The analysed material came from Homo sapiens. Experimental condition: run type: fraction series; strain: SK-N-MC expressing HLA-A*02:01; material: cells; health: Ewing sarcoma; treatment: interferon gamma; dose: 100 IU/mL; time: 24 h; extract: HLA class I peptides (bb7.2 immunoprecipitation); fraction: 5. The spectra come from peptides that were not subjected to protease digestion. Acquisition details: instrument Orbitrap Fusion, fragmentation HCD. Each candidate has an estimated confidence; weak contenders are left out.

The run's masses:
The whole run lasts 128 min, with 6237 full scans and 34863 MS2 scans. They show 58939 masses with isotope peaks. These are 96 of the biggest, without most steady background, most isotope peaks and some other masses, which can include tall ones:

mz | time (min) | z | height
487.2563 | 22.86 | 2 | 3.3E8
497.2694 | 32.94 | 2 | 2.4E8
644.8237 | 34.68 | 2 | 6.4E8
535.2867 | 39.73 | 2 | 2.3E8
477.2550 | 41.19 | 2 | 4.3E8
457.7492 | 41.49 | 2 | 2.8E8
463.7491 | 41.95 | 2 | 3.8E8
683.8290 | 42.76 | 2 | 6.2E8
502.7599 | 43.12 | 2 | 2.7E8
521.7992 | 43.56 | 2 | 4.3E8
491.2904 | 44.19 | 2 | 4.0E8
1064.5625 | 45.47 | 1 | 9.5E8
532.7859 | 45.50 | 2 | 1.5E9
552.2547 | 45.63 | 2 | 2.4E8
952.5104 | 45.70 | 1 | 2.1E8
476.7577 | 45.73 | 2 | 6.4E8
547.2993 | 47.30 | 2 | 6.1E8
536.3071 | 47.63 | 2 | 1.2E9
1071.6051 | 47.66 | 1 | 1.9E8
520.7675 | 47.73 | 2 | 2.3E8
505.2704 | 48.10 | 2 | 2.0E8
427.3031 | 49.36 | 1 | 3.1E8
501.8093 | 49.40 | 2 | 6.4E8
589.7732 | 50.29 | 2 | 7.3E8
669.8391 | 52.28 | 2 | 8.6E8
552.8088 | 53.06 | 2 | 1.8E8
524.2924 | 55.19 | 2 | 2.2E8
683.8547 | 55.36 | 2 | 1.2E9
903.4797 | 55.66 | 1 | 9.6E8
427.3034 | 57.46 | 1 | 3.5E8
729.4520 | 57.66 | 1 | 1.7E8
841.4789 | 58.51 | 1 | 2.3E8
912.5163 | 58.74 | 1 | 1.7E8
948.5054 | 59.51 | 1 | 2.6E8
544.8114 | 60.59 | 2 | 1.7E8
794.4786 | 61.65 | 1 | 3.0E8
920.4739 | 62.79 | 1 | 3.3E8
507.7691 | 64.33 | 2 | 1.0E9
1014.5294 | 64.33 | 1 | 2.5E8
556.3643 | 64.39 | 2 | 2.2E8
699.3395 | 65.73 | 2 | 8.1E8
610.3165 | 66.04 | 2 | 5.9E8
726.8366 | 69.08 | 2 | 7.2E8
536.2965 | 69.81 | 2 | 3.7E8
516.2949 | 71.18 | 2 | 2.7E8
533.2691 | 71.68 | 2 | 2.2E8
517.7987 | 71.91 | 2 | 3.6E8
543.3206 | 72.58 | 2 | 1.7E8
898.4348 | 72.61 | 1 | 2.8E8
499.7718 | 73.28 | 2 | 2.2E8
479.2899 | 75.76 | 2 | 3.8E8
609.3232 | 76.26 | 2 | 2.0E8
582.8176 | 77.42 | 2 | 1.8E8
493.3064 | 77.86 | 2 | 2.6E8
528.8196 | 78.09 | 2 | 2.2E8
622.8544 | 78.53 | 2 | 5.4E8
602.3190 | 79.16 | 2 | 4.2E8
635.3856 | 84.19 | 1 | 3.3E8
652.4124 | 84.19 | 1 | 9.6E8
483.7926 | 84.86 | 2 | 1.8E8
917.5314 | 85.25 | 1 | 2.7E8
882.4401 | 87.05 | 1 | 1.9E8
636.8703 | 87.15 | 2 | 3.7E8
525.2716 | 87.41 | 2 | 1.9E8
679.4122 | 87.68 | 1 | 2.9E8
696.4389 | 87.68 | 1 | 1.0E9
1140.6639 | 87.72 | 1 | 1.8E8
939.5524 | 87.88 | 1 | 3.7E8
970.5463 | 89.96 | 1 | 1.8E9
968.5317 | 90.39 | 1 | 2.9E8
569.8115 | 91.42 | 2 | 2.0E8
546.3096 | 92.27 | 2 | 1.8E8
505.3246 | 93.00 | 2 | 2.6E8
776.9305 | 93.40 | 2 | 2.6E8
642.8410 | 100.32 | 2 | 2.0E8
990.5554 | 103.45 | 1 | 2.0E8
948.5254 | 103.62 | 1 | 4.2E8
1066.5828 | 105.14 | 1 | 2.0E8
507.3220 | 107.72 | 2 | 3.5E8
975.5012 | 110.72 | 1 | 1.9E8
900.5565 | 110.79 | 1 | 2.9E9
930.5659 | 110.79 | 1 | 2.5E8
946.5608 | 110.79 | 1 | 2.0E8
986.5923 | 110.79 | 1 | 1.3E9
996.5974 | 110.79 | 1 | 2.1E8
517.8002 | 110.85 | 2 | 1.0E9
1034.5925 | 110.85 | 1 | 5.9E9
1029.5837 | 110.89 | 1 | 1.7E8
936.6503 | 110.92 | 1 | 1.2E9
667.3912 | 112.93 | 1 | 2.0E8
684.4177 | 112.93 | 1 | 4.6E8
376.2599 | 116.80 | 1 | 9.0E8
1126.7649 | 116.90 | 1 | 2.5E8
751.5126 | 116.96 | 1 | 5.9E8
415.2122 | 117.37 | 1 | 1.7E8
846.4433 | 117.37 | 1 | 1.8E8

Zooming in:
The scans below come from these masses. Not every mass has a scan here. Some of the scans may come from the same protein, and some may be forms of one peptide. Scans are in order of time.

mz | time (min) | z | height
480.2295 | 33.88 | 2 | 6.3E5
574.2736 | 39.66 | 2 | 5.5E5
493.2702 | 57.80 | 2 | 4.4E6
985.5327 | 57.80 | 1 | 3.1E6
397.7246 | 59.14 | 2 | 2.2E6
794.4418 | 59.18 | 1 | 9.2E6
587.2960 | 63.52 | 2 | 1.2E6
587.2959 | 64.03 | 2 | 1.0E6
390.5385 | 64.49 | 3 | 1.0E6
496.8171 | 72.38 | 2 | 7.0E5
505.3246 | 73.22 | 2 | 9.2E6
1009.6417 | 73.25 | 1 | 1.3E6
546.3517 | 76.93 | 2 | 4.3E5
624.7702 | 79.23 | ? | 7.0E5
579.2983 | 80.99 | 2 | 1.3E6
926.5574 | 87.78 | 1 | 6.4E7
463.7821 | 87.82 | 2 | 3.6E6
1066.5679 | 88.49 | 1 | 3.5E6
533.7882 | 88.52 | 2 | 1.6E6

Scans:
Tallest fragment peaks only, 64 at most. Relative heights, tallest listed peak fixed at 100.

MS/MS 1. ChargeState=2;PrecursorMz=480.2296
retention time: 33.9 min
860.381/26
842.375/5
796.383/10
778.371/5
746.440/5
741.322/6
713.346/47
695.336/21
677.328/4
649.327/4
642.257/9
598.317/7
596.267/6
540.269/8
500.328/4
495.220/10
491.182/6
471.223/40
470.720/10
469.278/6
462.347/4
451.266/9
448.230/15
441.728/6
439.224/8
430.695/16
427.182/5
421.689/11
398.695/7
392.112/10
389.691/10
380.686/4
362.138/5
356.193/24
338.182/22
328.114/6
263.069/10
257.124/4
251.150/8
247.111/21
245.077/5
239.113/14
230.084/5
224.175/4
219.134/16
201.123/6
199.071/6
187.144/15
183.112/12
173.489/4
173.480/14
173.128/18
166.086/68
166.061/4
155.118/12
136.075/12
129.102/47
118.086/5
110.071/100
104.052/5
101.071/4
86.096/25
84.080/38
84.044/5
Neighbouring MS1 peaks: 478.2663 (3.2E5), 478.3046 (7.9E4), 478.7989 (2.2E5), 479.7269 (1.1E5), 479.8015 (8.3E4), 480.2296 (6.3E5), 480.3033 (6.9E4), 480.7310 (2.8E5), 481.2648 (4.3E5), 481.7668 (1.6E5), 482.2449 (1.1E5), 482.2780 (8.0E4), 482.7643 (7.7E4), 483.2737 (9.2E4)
Hits:
- VM(ox)DEIHTV | near certain
Source protein: Cell division cycle and apoptosis regulator protein 1 (CCAR1, Q8IX12)
Marked peaks:
* 110.07 = imm H
* 713.35 = y6
* 471.22 = precursor-H2O 2+
* 860.38 = y7
* 86.10 = imm L/I
* 356.19 = y3
* 338.18 = y3-H2O
* 247.11 = b2
* 695.34 = y6-H2O
* 219.13 = y2
* 430.70 = y7 2+
* 448.23 = precursor-CH4SO 2+
* 239.11 = internal HT
* 183.11 = b2-CH4SO
* 421.69 = b7 2+
* 392.11 = internal M(ox)DE
* 263.07 = internal M(ox)D
* 495.22 = internal DEIH
* 796.38 = y7-CH4SO
* 451.27 = y4-H2O
* 251.15 = internal IH
* 540.27 = b5-CH4SO
* 598.32 = y5
* 398.70 = y7-CH4SO 2+
* 469.28 = y4
* 491.18 = b4
* 741.32 = b6
* 201.12 = y2-H2O
* 245.08 = internal DE
* 778.37 = b7-CH4SO
* 842.38 = b7
* 84.04 = imm E-H2O
* 118.09 = y1
* 104.05 = imm M
* 362.14 = b3
* 427.18 = b4-CH4SO
* 677.33 = b6-CH4SO

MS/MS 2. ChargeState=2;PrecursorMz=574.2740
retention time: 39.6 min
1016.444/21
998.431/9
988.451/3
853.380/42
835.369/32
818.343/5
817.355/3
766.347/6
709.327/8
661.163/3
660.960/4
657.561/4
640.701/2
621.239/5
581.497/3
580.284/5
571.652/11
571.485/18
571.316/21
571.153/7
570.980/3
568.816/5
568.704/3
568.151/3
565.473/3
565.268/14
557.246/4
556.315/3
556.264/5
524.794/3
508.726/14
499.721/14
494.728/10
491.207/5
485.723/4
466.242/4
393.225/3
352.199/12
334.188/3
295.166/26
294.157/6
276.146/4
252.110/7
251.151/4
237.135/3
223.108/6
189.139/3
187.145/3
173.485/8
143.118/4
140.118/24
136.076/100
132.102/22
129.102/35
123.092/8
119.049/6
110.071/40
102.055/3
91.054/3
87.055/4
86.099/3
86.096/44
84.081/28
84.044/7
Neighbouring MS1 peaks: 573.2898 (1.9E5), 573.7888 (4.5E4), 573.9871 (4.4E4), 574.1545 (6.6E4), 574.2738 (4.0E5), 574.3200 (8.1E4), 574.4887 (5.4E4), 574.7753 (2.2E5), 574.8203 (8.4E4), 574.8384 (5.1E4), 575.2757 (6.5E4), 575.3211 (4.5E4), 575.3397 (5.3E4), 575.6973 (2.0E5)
Hits:
- TLHNNEGSYL | near certain
Source protein: Splicing factor 3A subunit 2 (SF3A2, Q15428)
Marked peaks:
* 136.08 = imm Y
* 86.10 = imm L/I
* 853.38 = b8
* 110.07 = imm H
* 835.37 = b8-H2O
* 295.17 = y2
* 132.10 = y1
* 1016.44 = b9
* 565.27 = precursor-H2O 2+
* 499.72 = b9-H2O 2+
* 508.73 = b9 2+
* 352.20 = b3
* 998.43 = b9-H2O
* 709.33 = b6
* 84.04 = imm E-H2O
* 252.11 = internal HN
* 766.35 = b7
* 580.28 = b5
* 251.15 = internal LH
* 466.24 = b4
* 87.06 = imm N
* 102.06 = imm E
* 187.15 = a2
* 988.45 = a9
* 334.19 = b3-H2O

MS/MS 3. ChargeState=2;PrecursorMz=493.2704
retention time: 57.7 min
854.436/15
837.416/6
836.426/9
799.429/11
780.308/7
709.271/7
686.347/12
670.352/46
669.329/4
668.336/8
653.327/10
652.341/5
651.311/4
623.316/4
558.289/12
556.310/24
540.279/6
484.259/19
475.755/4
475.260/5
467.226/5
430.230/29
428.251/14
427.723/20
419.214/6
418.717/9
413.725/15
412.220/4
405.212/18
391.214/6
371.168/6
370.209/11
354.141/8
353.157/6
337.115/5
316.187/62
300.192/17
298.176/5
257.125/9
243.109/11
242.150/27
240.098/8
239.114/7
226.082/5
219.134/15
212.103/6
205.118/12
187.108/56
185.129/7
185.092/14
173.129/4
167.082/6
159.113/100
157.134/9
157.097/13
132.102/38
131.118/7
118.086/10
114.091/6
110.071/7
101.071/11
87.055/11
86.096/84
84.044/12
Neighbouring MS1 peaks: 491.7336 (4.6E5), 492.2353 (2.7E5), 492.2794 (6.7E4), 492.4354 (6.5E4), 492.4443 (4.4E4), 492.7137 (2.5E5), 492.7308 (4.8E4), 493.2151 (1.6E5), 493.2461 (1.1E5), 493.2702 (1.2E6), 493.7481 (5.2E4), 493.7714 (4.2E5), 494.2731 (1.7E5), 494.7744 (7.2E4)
Hits:
- SVLQQNPSL | near certain
Source protein: Transcription initiation factor TFIID subunit 8 (TAF8, Q7Z7C8)
Marked peaks:
* 159.11 = a2
* 86.10 = imm L/I
* 316.19 = y3
* 187.11 = b2
* 670.35 = b6
* 132.10 = y1
* 430.23 = y4
* 242.15 = internal LQ
* 556.31 = b5
* 300.19 = b3
* 219.13 = y2
* 854.44 = b8
* 428.25 = b4
* 185.09 = internal PS
* 157.10 = internal PS-CO
* 558.29 = y5
* 84.04 = imm Q-NH3
* 686.35 = y6
* 101.07 = imm Q
* 87.06 = imm N
* 799.43 = y7
* 243.11 = internal QN
* 370.21 = internal LQQ
* 653.33 = b6-NH3
* 257.13 = internal QQ
* 836.43 = b8-H2O
* 668.34 = y6-H2O
* 540.28 = y5-H2O
* 212.10 = internal NP
* 371.17 = internal QQN
* 114.09 = y1-H2O
* 837.42 = b8-NH3
* 167.08 = internal PS-H2O
* 298.18 = y3-H2O
* 652.34 = b6-H2O
* 412.22 = y4-H2O

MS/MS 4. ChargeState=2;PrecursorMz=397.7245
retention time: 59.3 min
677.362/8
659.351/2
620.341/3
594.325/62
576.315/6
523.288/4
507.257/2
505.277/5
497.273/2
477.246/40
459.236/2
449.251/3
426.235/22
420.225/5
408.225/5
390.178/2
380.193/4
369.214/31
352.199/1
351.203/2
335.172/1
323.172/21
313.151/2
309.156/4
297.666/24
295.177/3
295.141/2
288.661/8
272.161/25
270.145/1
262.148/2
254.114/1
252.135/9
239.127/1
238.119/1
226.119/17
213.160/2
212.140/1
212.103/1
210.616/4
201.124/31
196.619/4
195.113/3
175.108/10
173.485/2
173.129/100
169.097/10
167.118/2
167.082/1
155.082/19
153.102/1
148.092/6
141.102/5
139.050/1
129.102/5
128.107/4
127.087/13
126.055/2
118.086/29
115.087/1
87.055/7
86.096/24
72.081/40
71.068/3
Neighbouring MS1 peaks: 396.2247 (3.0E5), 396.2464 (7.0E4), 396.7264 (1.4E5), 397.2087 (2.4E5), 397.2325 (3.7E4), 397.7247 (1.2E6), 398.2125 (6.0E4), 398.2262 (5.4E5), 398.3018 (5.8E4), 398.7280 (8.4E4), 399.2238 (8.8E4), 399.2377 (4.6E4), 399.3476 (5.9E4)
Hits:
- SLPAGPPGV | very likely
Source protein: Splicing factor 3A subunit 2 (SF3A2, Q15428)
Marked peaks:
* 173.13 = a2
* 594.33 = y7
* 72.08 = imm V
* 477.25 = internal PAGPPG
* 369.21 = b4
* 201.12 = b2
* 118.09 = y1
* 272.16 = y3
* 86.10 = imm L/I
* 426.24 = b5
* 323.17 = internal PAGP
* 155.08 = internal GP
* 226.12 = internal PAG
* 127.09 = internal GP-CO
* 175.11 = y2
* 169.10 = internal PA
* 252.14 = internal GPP
* 677.36 = b8
* 505.28 = b6-H2O
* 408.23 = b5-H2O
* 141.10 = internal PA-CO
* 420.23 = internal PAGPP
* 523.29 = b6
* 309.16 = internal GPPG
* 620.34 = b7
* 195.11 = internal PP
* 497.27 = y6
* 167.12 = internal PP-CO
* 659.35 = b8-H2O
* 351.20 = b4-H2O

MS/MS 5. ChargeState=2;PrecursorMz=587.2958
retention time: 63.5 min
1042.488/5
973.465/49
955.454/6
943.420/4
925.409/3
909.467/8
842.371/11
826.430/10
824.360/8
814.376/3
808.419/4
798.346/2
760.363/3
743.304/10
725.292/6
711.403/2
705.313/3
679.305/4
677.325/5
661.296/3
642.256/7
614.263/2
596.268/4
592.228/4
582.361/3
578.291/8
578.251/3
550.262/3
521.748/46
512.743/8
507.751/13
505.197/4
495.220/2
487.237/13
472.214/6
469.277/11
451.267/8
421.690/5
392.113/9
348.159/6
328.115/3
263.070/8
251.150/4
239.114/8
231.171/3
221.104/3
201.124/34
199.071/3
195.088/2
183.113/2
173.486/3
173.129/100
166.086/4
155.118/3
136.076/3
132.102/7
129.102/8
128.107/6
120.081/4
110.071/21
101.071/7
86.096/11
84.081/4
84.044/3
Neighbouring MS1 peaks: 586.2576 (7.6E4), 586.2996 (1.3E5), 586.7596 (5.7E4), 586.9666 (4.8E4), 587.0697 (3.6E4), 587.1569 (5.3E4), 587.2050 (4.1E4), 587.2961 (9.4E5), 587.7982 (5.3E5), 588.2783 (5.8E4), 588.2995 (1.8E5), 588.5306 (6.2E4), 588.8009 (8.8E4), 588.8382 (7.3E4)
Hits:
- TVM(ox)DEIHTVL | near certain
Source protein: Cell division cycle and apoptosis regulator protein 1 (CCAR1, Q8IX12)
Marked peaks:
* 173.13 = a2
* 973.47 = y8
* 521.75 = b9 2+
* 201.12 = b2
* 110.07 = imm H
* 487.24 = y8 2+
* 842.37 = b7
* 86.10 = imm L/I
* 469.28 = y4
* 826.43 = y7
* 392.11 = internal M(ox)DE
* 512.74 = b9-H2O 2+
* 578.29 = precursor-H2O 2+
* 239.11 = internal HT
* 263.07 = internal M(ox)D
* 451.27 = y4-H2O
* 909.47 = y8-CH4SO
* 824.36 = b7-H2O
* 132.10 = y1
* 348.16 = b3
* 955.45 = y8-H2O
* 472.21 = b8 2+
* 1042.49 = b9
* 421.69 = b7 2+
* 505.20 = internal M(ox)DEI
* 251.15 = internal IH
* 808.42 = y7-H2O
* 943.42 = b8
* 592.23 = b5
* 814.38 = a7
* 231.17 = y2
* 582.36 = y5
* 221.10 = internal HT-H2O
* 705.31 = b6
* 925.41 = b8-H2O
* 84.04 = imm E-H2O
* 183.11 = b2-H2O
* 711.40 = y6
* 495.22 = internal DEIH

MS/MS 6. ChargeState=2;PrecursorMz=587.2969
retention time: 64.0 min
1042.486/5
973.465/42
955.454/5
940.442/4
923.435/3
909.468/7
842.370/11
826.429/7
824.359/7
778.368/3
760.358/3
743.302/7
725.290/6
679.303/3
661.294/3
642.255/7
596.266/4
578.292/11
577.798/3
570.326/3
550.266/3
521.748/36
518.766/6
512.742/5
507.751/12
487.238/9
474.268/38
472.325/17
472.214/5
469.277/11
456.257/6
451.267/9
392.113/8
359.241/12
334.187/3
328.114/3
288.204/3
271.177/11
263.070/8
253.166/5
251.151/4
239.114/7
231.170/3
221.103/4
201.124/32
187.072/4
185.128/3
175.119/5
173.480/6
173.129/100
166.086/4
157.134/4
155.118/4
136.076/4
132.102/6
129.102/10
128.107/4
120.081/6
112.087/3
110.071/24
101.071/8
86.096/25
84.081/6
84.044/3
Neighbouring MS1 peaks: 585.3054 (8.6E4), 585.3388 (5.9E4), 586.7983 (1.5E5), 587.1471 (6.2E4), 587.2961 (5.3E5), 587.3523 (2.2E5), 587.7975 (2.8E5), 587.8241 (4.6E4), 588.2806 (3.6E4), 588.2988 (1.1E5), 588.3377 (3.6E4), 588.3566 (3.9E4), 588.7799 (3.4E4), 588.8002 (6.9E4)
Same precursor as scan 5 and at about the same time. Recurring here: that scan's b9, b9 2+, y1, y2, y4, y7, y8 and y8 2+.
Hits:
- TVM(ox)DEIHTVL | near certain
Source protein: Cell division cycle and apoptosis regulator protein 1 (CCAR1, Q8IX12)
Marked peaks:
* 173.13 = a2
* 973.47 = y8
* 521.75 = b9 2+
* 201.12 = b2
* 86.10 = imm L/I
* 110.07 = imm H
* 469.28 = y4
* 578.29 = precursor-H2O 2+
* 842.37 = b7
* 487.24 = y8 2+
* 451.27 = y4-H2O
* 392.11 = internal M(ox)DE
* 263.07 = internal M(ox)D
* 824.36 = b7-H2O
* 826.43 = y7
* 239.11 = internal HT
* 909.47 = y8-CH4SO
* 132.10 = y1
* 512.74 = b9-H2O 2+
* 1042.49 = b9
* 955.45 = y8-H2O
* 472.21 = b8 2+
* 221.10 = internal HT-H2O
* 251.15 = internal IH
* 84.04 = imm E-H2O
* 778.37 = b7-CH4SO
* 231.17 = y2

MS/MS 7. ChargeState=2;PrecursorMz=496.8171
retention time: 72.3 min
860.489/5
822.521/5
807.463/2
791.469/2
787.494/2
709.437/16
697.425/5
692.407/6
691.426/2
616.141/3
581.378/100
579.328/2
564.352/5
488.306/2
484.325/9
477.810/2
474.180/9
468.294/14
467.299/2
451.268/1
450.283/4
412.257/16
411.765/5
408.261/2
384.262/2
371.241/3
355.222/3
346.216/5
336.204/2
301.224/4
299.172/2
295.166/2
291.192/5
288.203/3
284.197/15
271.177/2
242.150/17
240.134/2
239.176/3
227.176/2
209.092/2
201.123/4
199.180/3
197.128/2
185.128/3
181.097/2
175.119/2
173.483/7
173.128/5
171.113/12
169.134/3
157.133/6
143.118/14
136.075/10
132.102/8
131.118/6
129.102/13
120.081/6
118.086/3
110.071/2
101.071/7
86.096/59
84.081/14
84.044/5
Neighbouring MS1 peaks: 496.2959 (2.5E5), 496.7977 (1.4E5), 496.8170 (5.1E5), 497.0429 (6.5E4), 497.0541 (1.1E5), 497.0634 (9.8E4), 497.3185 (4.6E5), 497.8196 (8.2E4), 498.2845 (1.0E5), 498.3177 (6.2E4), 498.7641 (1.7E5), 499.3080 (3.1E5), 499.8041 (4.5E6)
Hits:
- GLLQPPVRI | near certain
Source protein: Cell division cycle and apoptosis regulator protein 1 (CCAR1, Q8IX12)
Marked peaks:
* 581.38 = y5
* 86.10 = imm L/I
* 242.15 = internal LQ
* 709.44 = y6
* 412.26 = b4
* 284.20 = b3
* 143.12 = a2
* 171.11 = b2
* 484.33 = y4
* 132.10 = y1
* 101.07 = imm Q
* 692.41 = y6-NH3
* 822.52 = y7
* 291.19 = y5 2+
* 84.04 = imm Q-NH3
* 411.77 = y7 2+
* 564.35 = y5-NH3
* 450.28 = internal PPVR
* 169.13 = internal PV-CO
* 355.22 = y6 2+
* 199.18 = internal LL-CO
* 288.20 = y2
* 271.18 = y2-NH3
* 227.18 = internal LL
* 467.30 = y4-NH3
* 197.13 = internal PV
* 384.26 = a4
* 488.31 = precursor-NH3 2+

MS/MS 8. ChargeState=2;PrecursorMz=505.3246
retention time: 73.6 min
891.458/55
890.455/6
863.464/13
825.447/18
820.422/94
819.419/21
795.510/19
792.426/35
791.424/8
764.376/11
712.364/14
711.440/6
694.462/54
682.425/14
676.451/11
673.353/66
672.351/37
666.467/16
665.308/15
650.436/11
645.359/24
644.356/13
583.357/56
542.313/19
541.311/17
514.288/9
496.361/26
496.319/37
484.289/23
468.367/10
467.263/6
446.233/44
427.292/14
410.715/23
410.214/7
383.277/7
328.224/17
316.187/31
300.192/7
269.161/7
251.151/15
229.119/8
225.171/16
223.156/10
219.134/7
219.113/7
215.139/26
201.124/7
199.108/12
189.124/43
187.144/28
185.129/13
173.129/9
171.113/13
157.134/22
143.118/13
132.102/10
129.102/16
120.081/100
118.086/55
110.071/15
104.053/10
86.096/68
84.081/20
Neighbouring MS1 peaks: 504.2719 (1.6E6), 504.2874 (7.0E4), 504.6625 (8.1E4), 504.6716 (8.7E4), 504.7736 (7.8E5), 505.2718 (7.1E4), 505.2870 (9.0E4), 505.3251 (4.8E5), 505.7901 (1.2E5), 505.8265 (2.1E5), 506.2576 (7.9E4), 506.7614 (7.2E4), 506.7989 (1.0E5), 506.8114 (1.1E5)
Hits:
- RLLLPTPTV | near certain
Source protein: Cell division cycle and apoptosis regulator protein 1 (CCAR1, Q8IX12)
Marked peaks:
* 86.10 = imm L/I
* 118.09 = y1
* 694.46 = b6
* 496.32 = precursor-H2O 2+
* 316.19 = y3
* 496.36 = b4
* 666.47 = a6
* 676.45 = b6-H2O
* 468.37 = a4
* 514.29 = y5
* 219.13 = y2
* 201.12 = y2-H2O
* 383.28 = b3
Probable co-eluting peptide: RIVDGMFAV [z=2] - y2 189.12, b4 484.29, b5 541.31, b6 672.35, b7 819.42, b8 890.46

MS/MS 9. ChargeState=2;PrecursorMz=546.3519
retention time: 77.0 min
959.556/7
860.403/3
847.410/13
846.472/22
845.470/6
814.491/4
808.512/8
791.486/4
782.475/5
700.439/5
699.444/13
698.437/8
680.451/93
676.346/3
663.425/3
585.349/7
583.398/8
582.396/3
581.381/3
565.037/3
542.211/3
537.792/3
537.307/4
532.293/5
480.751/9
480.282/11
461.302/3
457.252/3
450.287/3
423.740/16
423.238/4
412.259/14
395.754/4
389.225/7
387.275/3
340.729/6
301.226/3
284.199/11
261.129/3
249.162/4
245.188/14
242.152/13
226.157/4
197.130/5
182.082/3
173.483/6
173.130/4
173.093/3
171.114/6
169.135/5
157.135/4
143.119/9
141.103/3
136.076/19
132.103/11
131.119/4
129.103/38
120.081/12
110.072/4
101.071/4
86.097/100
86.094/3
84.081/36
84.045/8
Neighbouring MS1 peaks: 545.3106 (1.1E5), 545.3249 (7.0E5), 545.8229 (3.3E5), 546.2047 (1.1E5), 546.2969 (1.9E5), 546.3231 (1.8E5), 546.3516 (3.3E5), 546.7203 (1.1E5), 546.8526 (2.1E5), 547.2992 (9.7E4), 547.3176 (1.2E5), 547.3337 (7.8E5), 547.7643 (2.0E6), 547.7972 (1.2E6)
Compared with scan 7, the neutral mass is about 99.07 Da heavier. The peaks in common include that scan's b2, b3 and b4. Moved by the same mass, divided by the ion's charge: scan 7's y2 to 387.28 (y3 here), y4 to 583.40 (y5 here), y5 to 680.45 (y6 here), y5 2+ to 340.73 (y6 2+ here), y6 to 808.51 (y7 here).
Hits:
- GLLQPPVRIV | near certain
Source protein: Cell division cycle and apoptosis regulator protein 1 (CCAR1, Q8IX12)
Marked peaks:
* 86.10 = imm L/I
* 680.45 = y6
* 412.26 = b4
* 242.15 = internal LQ
* 284.20 = b3
* 143.12 = a2
* 583.40 = y5
* 808.51 = y7
* 84.05 = imm Q-NH3
* 171.11 = b2
* 340.73 = y6 2+
* 197.13 = internal PV
* 169.14 = internal PV-CO
* 101.07 = imm Q
* 791.49 = y7-NH3
* 663.43 = y6-NH3
* 450.29 = internal PPVR
* 387.28 = y3
* 461.30 = y8 2+

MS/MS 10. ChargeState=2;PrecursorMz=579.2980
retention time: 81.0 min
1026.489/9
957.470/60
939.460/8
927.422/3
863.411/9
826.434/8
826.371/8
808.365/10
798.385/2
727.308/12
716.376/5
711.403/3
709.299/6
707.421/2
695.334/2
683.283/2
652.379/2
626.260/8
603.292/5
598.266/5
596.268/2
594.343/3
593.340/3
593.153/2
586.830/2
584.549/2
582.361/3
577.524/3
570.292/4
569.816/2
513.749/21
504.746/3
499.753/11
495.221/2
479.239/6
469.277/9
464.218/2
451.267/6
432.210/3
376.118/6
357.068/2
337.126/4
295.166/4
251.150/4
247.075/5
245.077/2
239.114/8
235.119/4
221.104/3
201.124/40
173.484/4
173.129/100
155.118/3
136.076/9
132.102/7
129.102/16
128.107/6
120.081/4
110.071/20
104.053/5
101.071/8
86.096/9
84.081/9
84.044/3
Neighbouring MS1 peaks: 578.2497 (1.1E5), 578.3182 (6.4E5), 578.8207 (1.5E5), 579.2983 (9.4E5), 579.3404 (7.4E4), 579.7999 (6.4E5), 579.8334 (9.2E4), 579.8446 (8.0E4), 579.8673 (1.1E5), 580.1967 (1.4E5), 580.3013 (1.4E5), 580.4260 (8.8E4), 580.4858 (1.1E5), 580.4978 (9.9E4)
Against scan 5, this peptide measures about 16.00 Da lighter. Recurring here: scan 5's b2, y1, y4, y5, y6 and y7. Shifted by that mass, divided by the ion's charge: that scan's b7 to 826.37, b8 to 927.42, b8 2+ to 464.22, b9 to 1026.49, b9 2+ to 513.75.
Hits:
- TVMDEIHTVL | near certain
Source protein: Cell division cycle and apoptosis regulator protein 1 (CCAR1, Q8IX12)
Marked peaks:
* 173.13 = a2
* 957.47 = y8
* 201.12 = b2
* 513.75 = b9 2+
* 110.07 = imm H
* 808.37 = b7-H2O
* 86.10 = imm L/I
* 1026.49 = b9
* 469.28 = y4
* 826.37 = b7
* 826.43 = y7
* 239.11 = internal HT
* 939.46 = y8-H2O
* 132.10 = y1
* 451.27 = y4-H2O
* 479.24 = y8 2+
* 376.12 = internal MDE
* 247.08 = internal MD
* 104.05 = imm M
* 570.29 = precursor-H2O 2+
* 251.15 = internal IH
* 582.36 = y5
* 504.75 = b9-H2O 2+
* 711.40 = y6
* 927.42 = b8
* 84.04 = imm E-H2O
* 221.10 = internal HT-H2O
* 798.39 = a7
* 495.22 = internal DEIH
* 464.22 = b8 2+
* 245.08 = internal DE

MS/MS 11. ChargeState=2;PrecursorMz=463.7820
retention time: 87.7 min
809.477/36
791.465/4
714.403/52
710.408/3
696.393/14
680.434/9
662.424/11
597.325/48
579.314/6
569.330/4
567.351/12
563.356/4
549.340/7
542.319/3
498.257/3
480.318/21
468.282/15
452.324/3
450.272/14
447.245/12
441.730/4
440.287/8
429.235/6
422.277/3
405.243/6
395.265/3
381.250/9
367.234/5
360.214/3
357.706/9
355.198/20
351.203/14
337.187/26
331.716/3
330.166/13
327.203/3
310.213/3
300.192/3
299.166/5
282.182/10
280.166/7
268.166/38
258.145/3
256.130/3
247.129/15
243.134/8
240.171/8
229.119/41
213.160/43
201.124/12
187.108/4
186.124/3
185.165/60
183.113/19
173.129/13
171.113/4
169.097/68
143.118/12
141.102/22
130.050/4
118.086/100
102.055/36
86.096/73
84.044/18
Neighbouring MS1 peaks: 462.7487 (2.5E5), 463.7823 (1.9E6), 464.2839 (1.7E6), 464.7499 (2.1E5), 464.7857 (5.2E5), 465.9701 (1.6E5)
Hits:
- VLPAVSLEV | near certain
Source protein: Bromodomain adjacent to zinc finger domain protein 2A (BAZ2A, Q9UIF9)
Marked peaks:
* 118.09 = y1
* 86.10 = imm L/I
* 169.10 = internal PA
* 185.17 = a2
* 714.40 = y7
* 597.33 = internal PAVSLE
* 213.16 = b2
* 229.12 = y2-H2O
* 268.17 = internal PAV
* 809.48 = b8
* 102.06 = imm E
* 141.10 = internal PA-CO
* 480.32 = b5
* 355.20 = internal PAVS
* 183.11 = internal SL-H2O
* 84.04 = imm E-H2O
* 468.28 = internal PAVSL
* 247.13 = y2
* 696.39 = y7-H2O
* 173.13 = internal SL-CO
* 330.17 = internal SLE
* 447.25 = y4
* 201.12 = internal SL
* 567.35 = b6
* 143.12 = internal AV-CO
* 662.42 = b7-H2O
* 282.18 = internal LPA
* 680.43 = b7
* 381.25 = b4
* 243.13 = internal LE
* 549.34 = b6-H2O
* 429.24 = y4-H2O
* 187.11 = internal VS
* 791.47 = b8-H2O
* 171.11 = internal AV
* 360.21 = y3
* 258.15 = internal AVS
* 452.32 = a5
* 310.21 = b3
* 300.19 = internal VSL

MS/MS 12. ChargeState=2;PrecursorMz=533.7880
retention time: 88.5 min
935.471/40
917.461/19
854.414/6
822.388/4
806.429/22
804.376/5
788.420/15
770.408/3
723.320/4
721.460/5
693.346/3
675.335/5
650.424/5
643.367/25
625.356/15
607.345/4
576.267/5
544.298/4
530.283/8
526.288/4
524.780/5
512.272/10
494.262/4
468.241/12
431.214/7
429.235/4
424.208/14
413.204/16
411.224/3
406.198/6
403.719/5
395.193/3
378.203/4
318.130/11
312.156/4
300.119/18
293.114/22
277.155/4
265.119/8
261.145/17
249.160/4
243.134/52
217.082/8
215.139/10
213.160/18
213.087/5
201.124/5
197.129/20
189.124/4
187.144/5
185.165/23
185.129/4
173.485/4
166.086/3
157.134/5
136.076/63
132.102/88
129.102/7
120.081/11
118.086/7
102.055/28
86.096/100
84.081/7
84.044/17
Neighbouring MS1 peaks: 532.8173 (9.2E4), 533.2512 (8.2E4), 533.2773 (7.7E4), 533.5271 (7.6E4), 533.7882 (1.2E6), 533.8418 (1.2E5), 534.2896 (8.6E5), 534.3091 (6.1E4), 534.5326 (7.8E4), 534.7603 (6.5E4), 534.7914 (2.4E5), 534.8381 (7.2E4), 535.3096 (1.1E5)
Hits:
- VLSETLYEL | near certain
Source protein: Protein timeless homolog (TIMELESS, Q9UNS1)
Marked peaks:
* 86.10 = imm L/I
* 132.10 = y1
* 136.08 = imm Y
* 243.13 = y2-H2O
* 935.47 = b8
* 102.06 = imm E
* 643.37 = b6
* 185.17 = a2
* 293.11 = internal YE
* 806.43 = b7
* 197.13 = internal TL-H2O
* 917.46 = b8-H2O
* 300.12 = internal SET-H2O
* 213.16 = b2
* 84.04 = imm E-H2O
* 261.15 = y2
* 788.42 = b7-H2O
* 625.36 = b6-H2O
* 424.21 = y3
* 318.13 = internal SET
* 512.27 = b5-H2O
* 215.14 = internal TL
* 265.12 = internal YE-CO
* 530.28 = b5
* 217.08 = internal SE
* 431.21 = internal LSET
* 854.41 = y7
* 406.20 = y3-H2O
* 524.78 = precursor-H2O 2+
* 201.12 = internal LS
* 187.14 = internal TL-CO
* 277.16 = internal LY
* 249.16 = internal LY-CO
* 429.24 = b4
* 378.20 = internal TLY
* 411.22 = b4-H2O

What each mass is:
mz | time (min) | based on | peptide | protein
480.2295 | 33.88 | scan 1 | VM(ox)DEIHTV | CCAR1
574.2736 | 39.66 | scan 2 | TLHNNEGSYL | SF3A2
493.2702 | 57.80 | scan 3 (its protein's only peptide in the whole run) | SVLQQNPSL | TAF8 (rests on one peptide)
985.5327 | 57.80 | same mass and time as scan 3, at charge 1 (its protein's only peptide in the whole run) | SVLQQNPSL | TAF8 (rests on one peptide)
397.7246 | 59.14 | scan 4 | SLPAGPPGV | SF3A2
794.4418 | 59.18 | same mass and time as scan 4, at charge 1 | SLPAGPPGV | SF3A2
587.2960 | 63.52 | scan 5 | TVM(ox)DEIHTVL | CCAR1
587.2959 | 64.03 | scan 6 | TVM(ox)DEIHTVL | CCAR1
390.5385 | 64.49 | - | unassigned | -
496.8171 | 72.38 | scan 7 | GLLQPPVRI | CCAR1
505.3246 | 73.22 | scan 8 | RLLLPTPTV | CCAR1
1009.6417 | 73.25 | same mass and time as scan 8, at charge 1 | RLLLPTPTV | CCAR1
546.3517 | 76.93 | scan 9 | GLLQPPVRIV | CCAR1
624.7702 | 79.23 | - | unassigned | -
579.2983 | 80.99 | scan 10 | TVMDEIHTVL | CCAR1
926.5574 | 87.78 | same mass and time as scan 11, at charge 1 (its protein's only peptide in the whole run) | VLPAVSLEV | BAZ2A (rests on one peptide)
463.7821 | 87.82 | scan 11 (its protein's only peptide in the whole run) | VLPAVSLEV | BAZ2A (rests on one peptide)
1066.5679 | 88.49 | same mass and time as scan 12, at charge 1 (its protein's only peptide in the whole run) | VLSETLYEL | TIMELESS (rests on one peptide)
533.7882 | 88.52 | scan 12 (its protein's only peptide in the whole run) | VLSETLYEL | TIMELESS (rests on one peptide)

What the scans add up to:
- Scans 1, 5, 6, 7, 8, 9 and 10: 5 peptides of Cell division cycle and apoptosis regulator protein 1 (CCAR1, Q8IX12). These scans cover residues 277-286, 1003-1011 and 1120-1129 of its 1150 residues.
- Scans 2 and 4: 2 peptides of Splicing factor 3A subunit 2 (SF3A2, Q15428). These scans cover residues 61-70 and 222-230 of its 464 residues.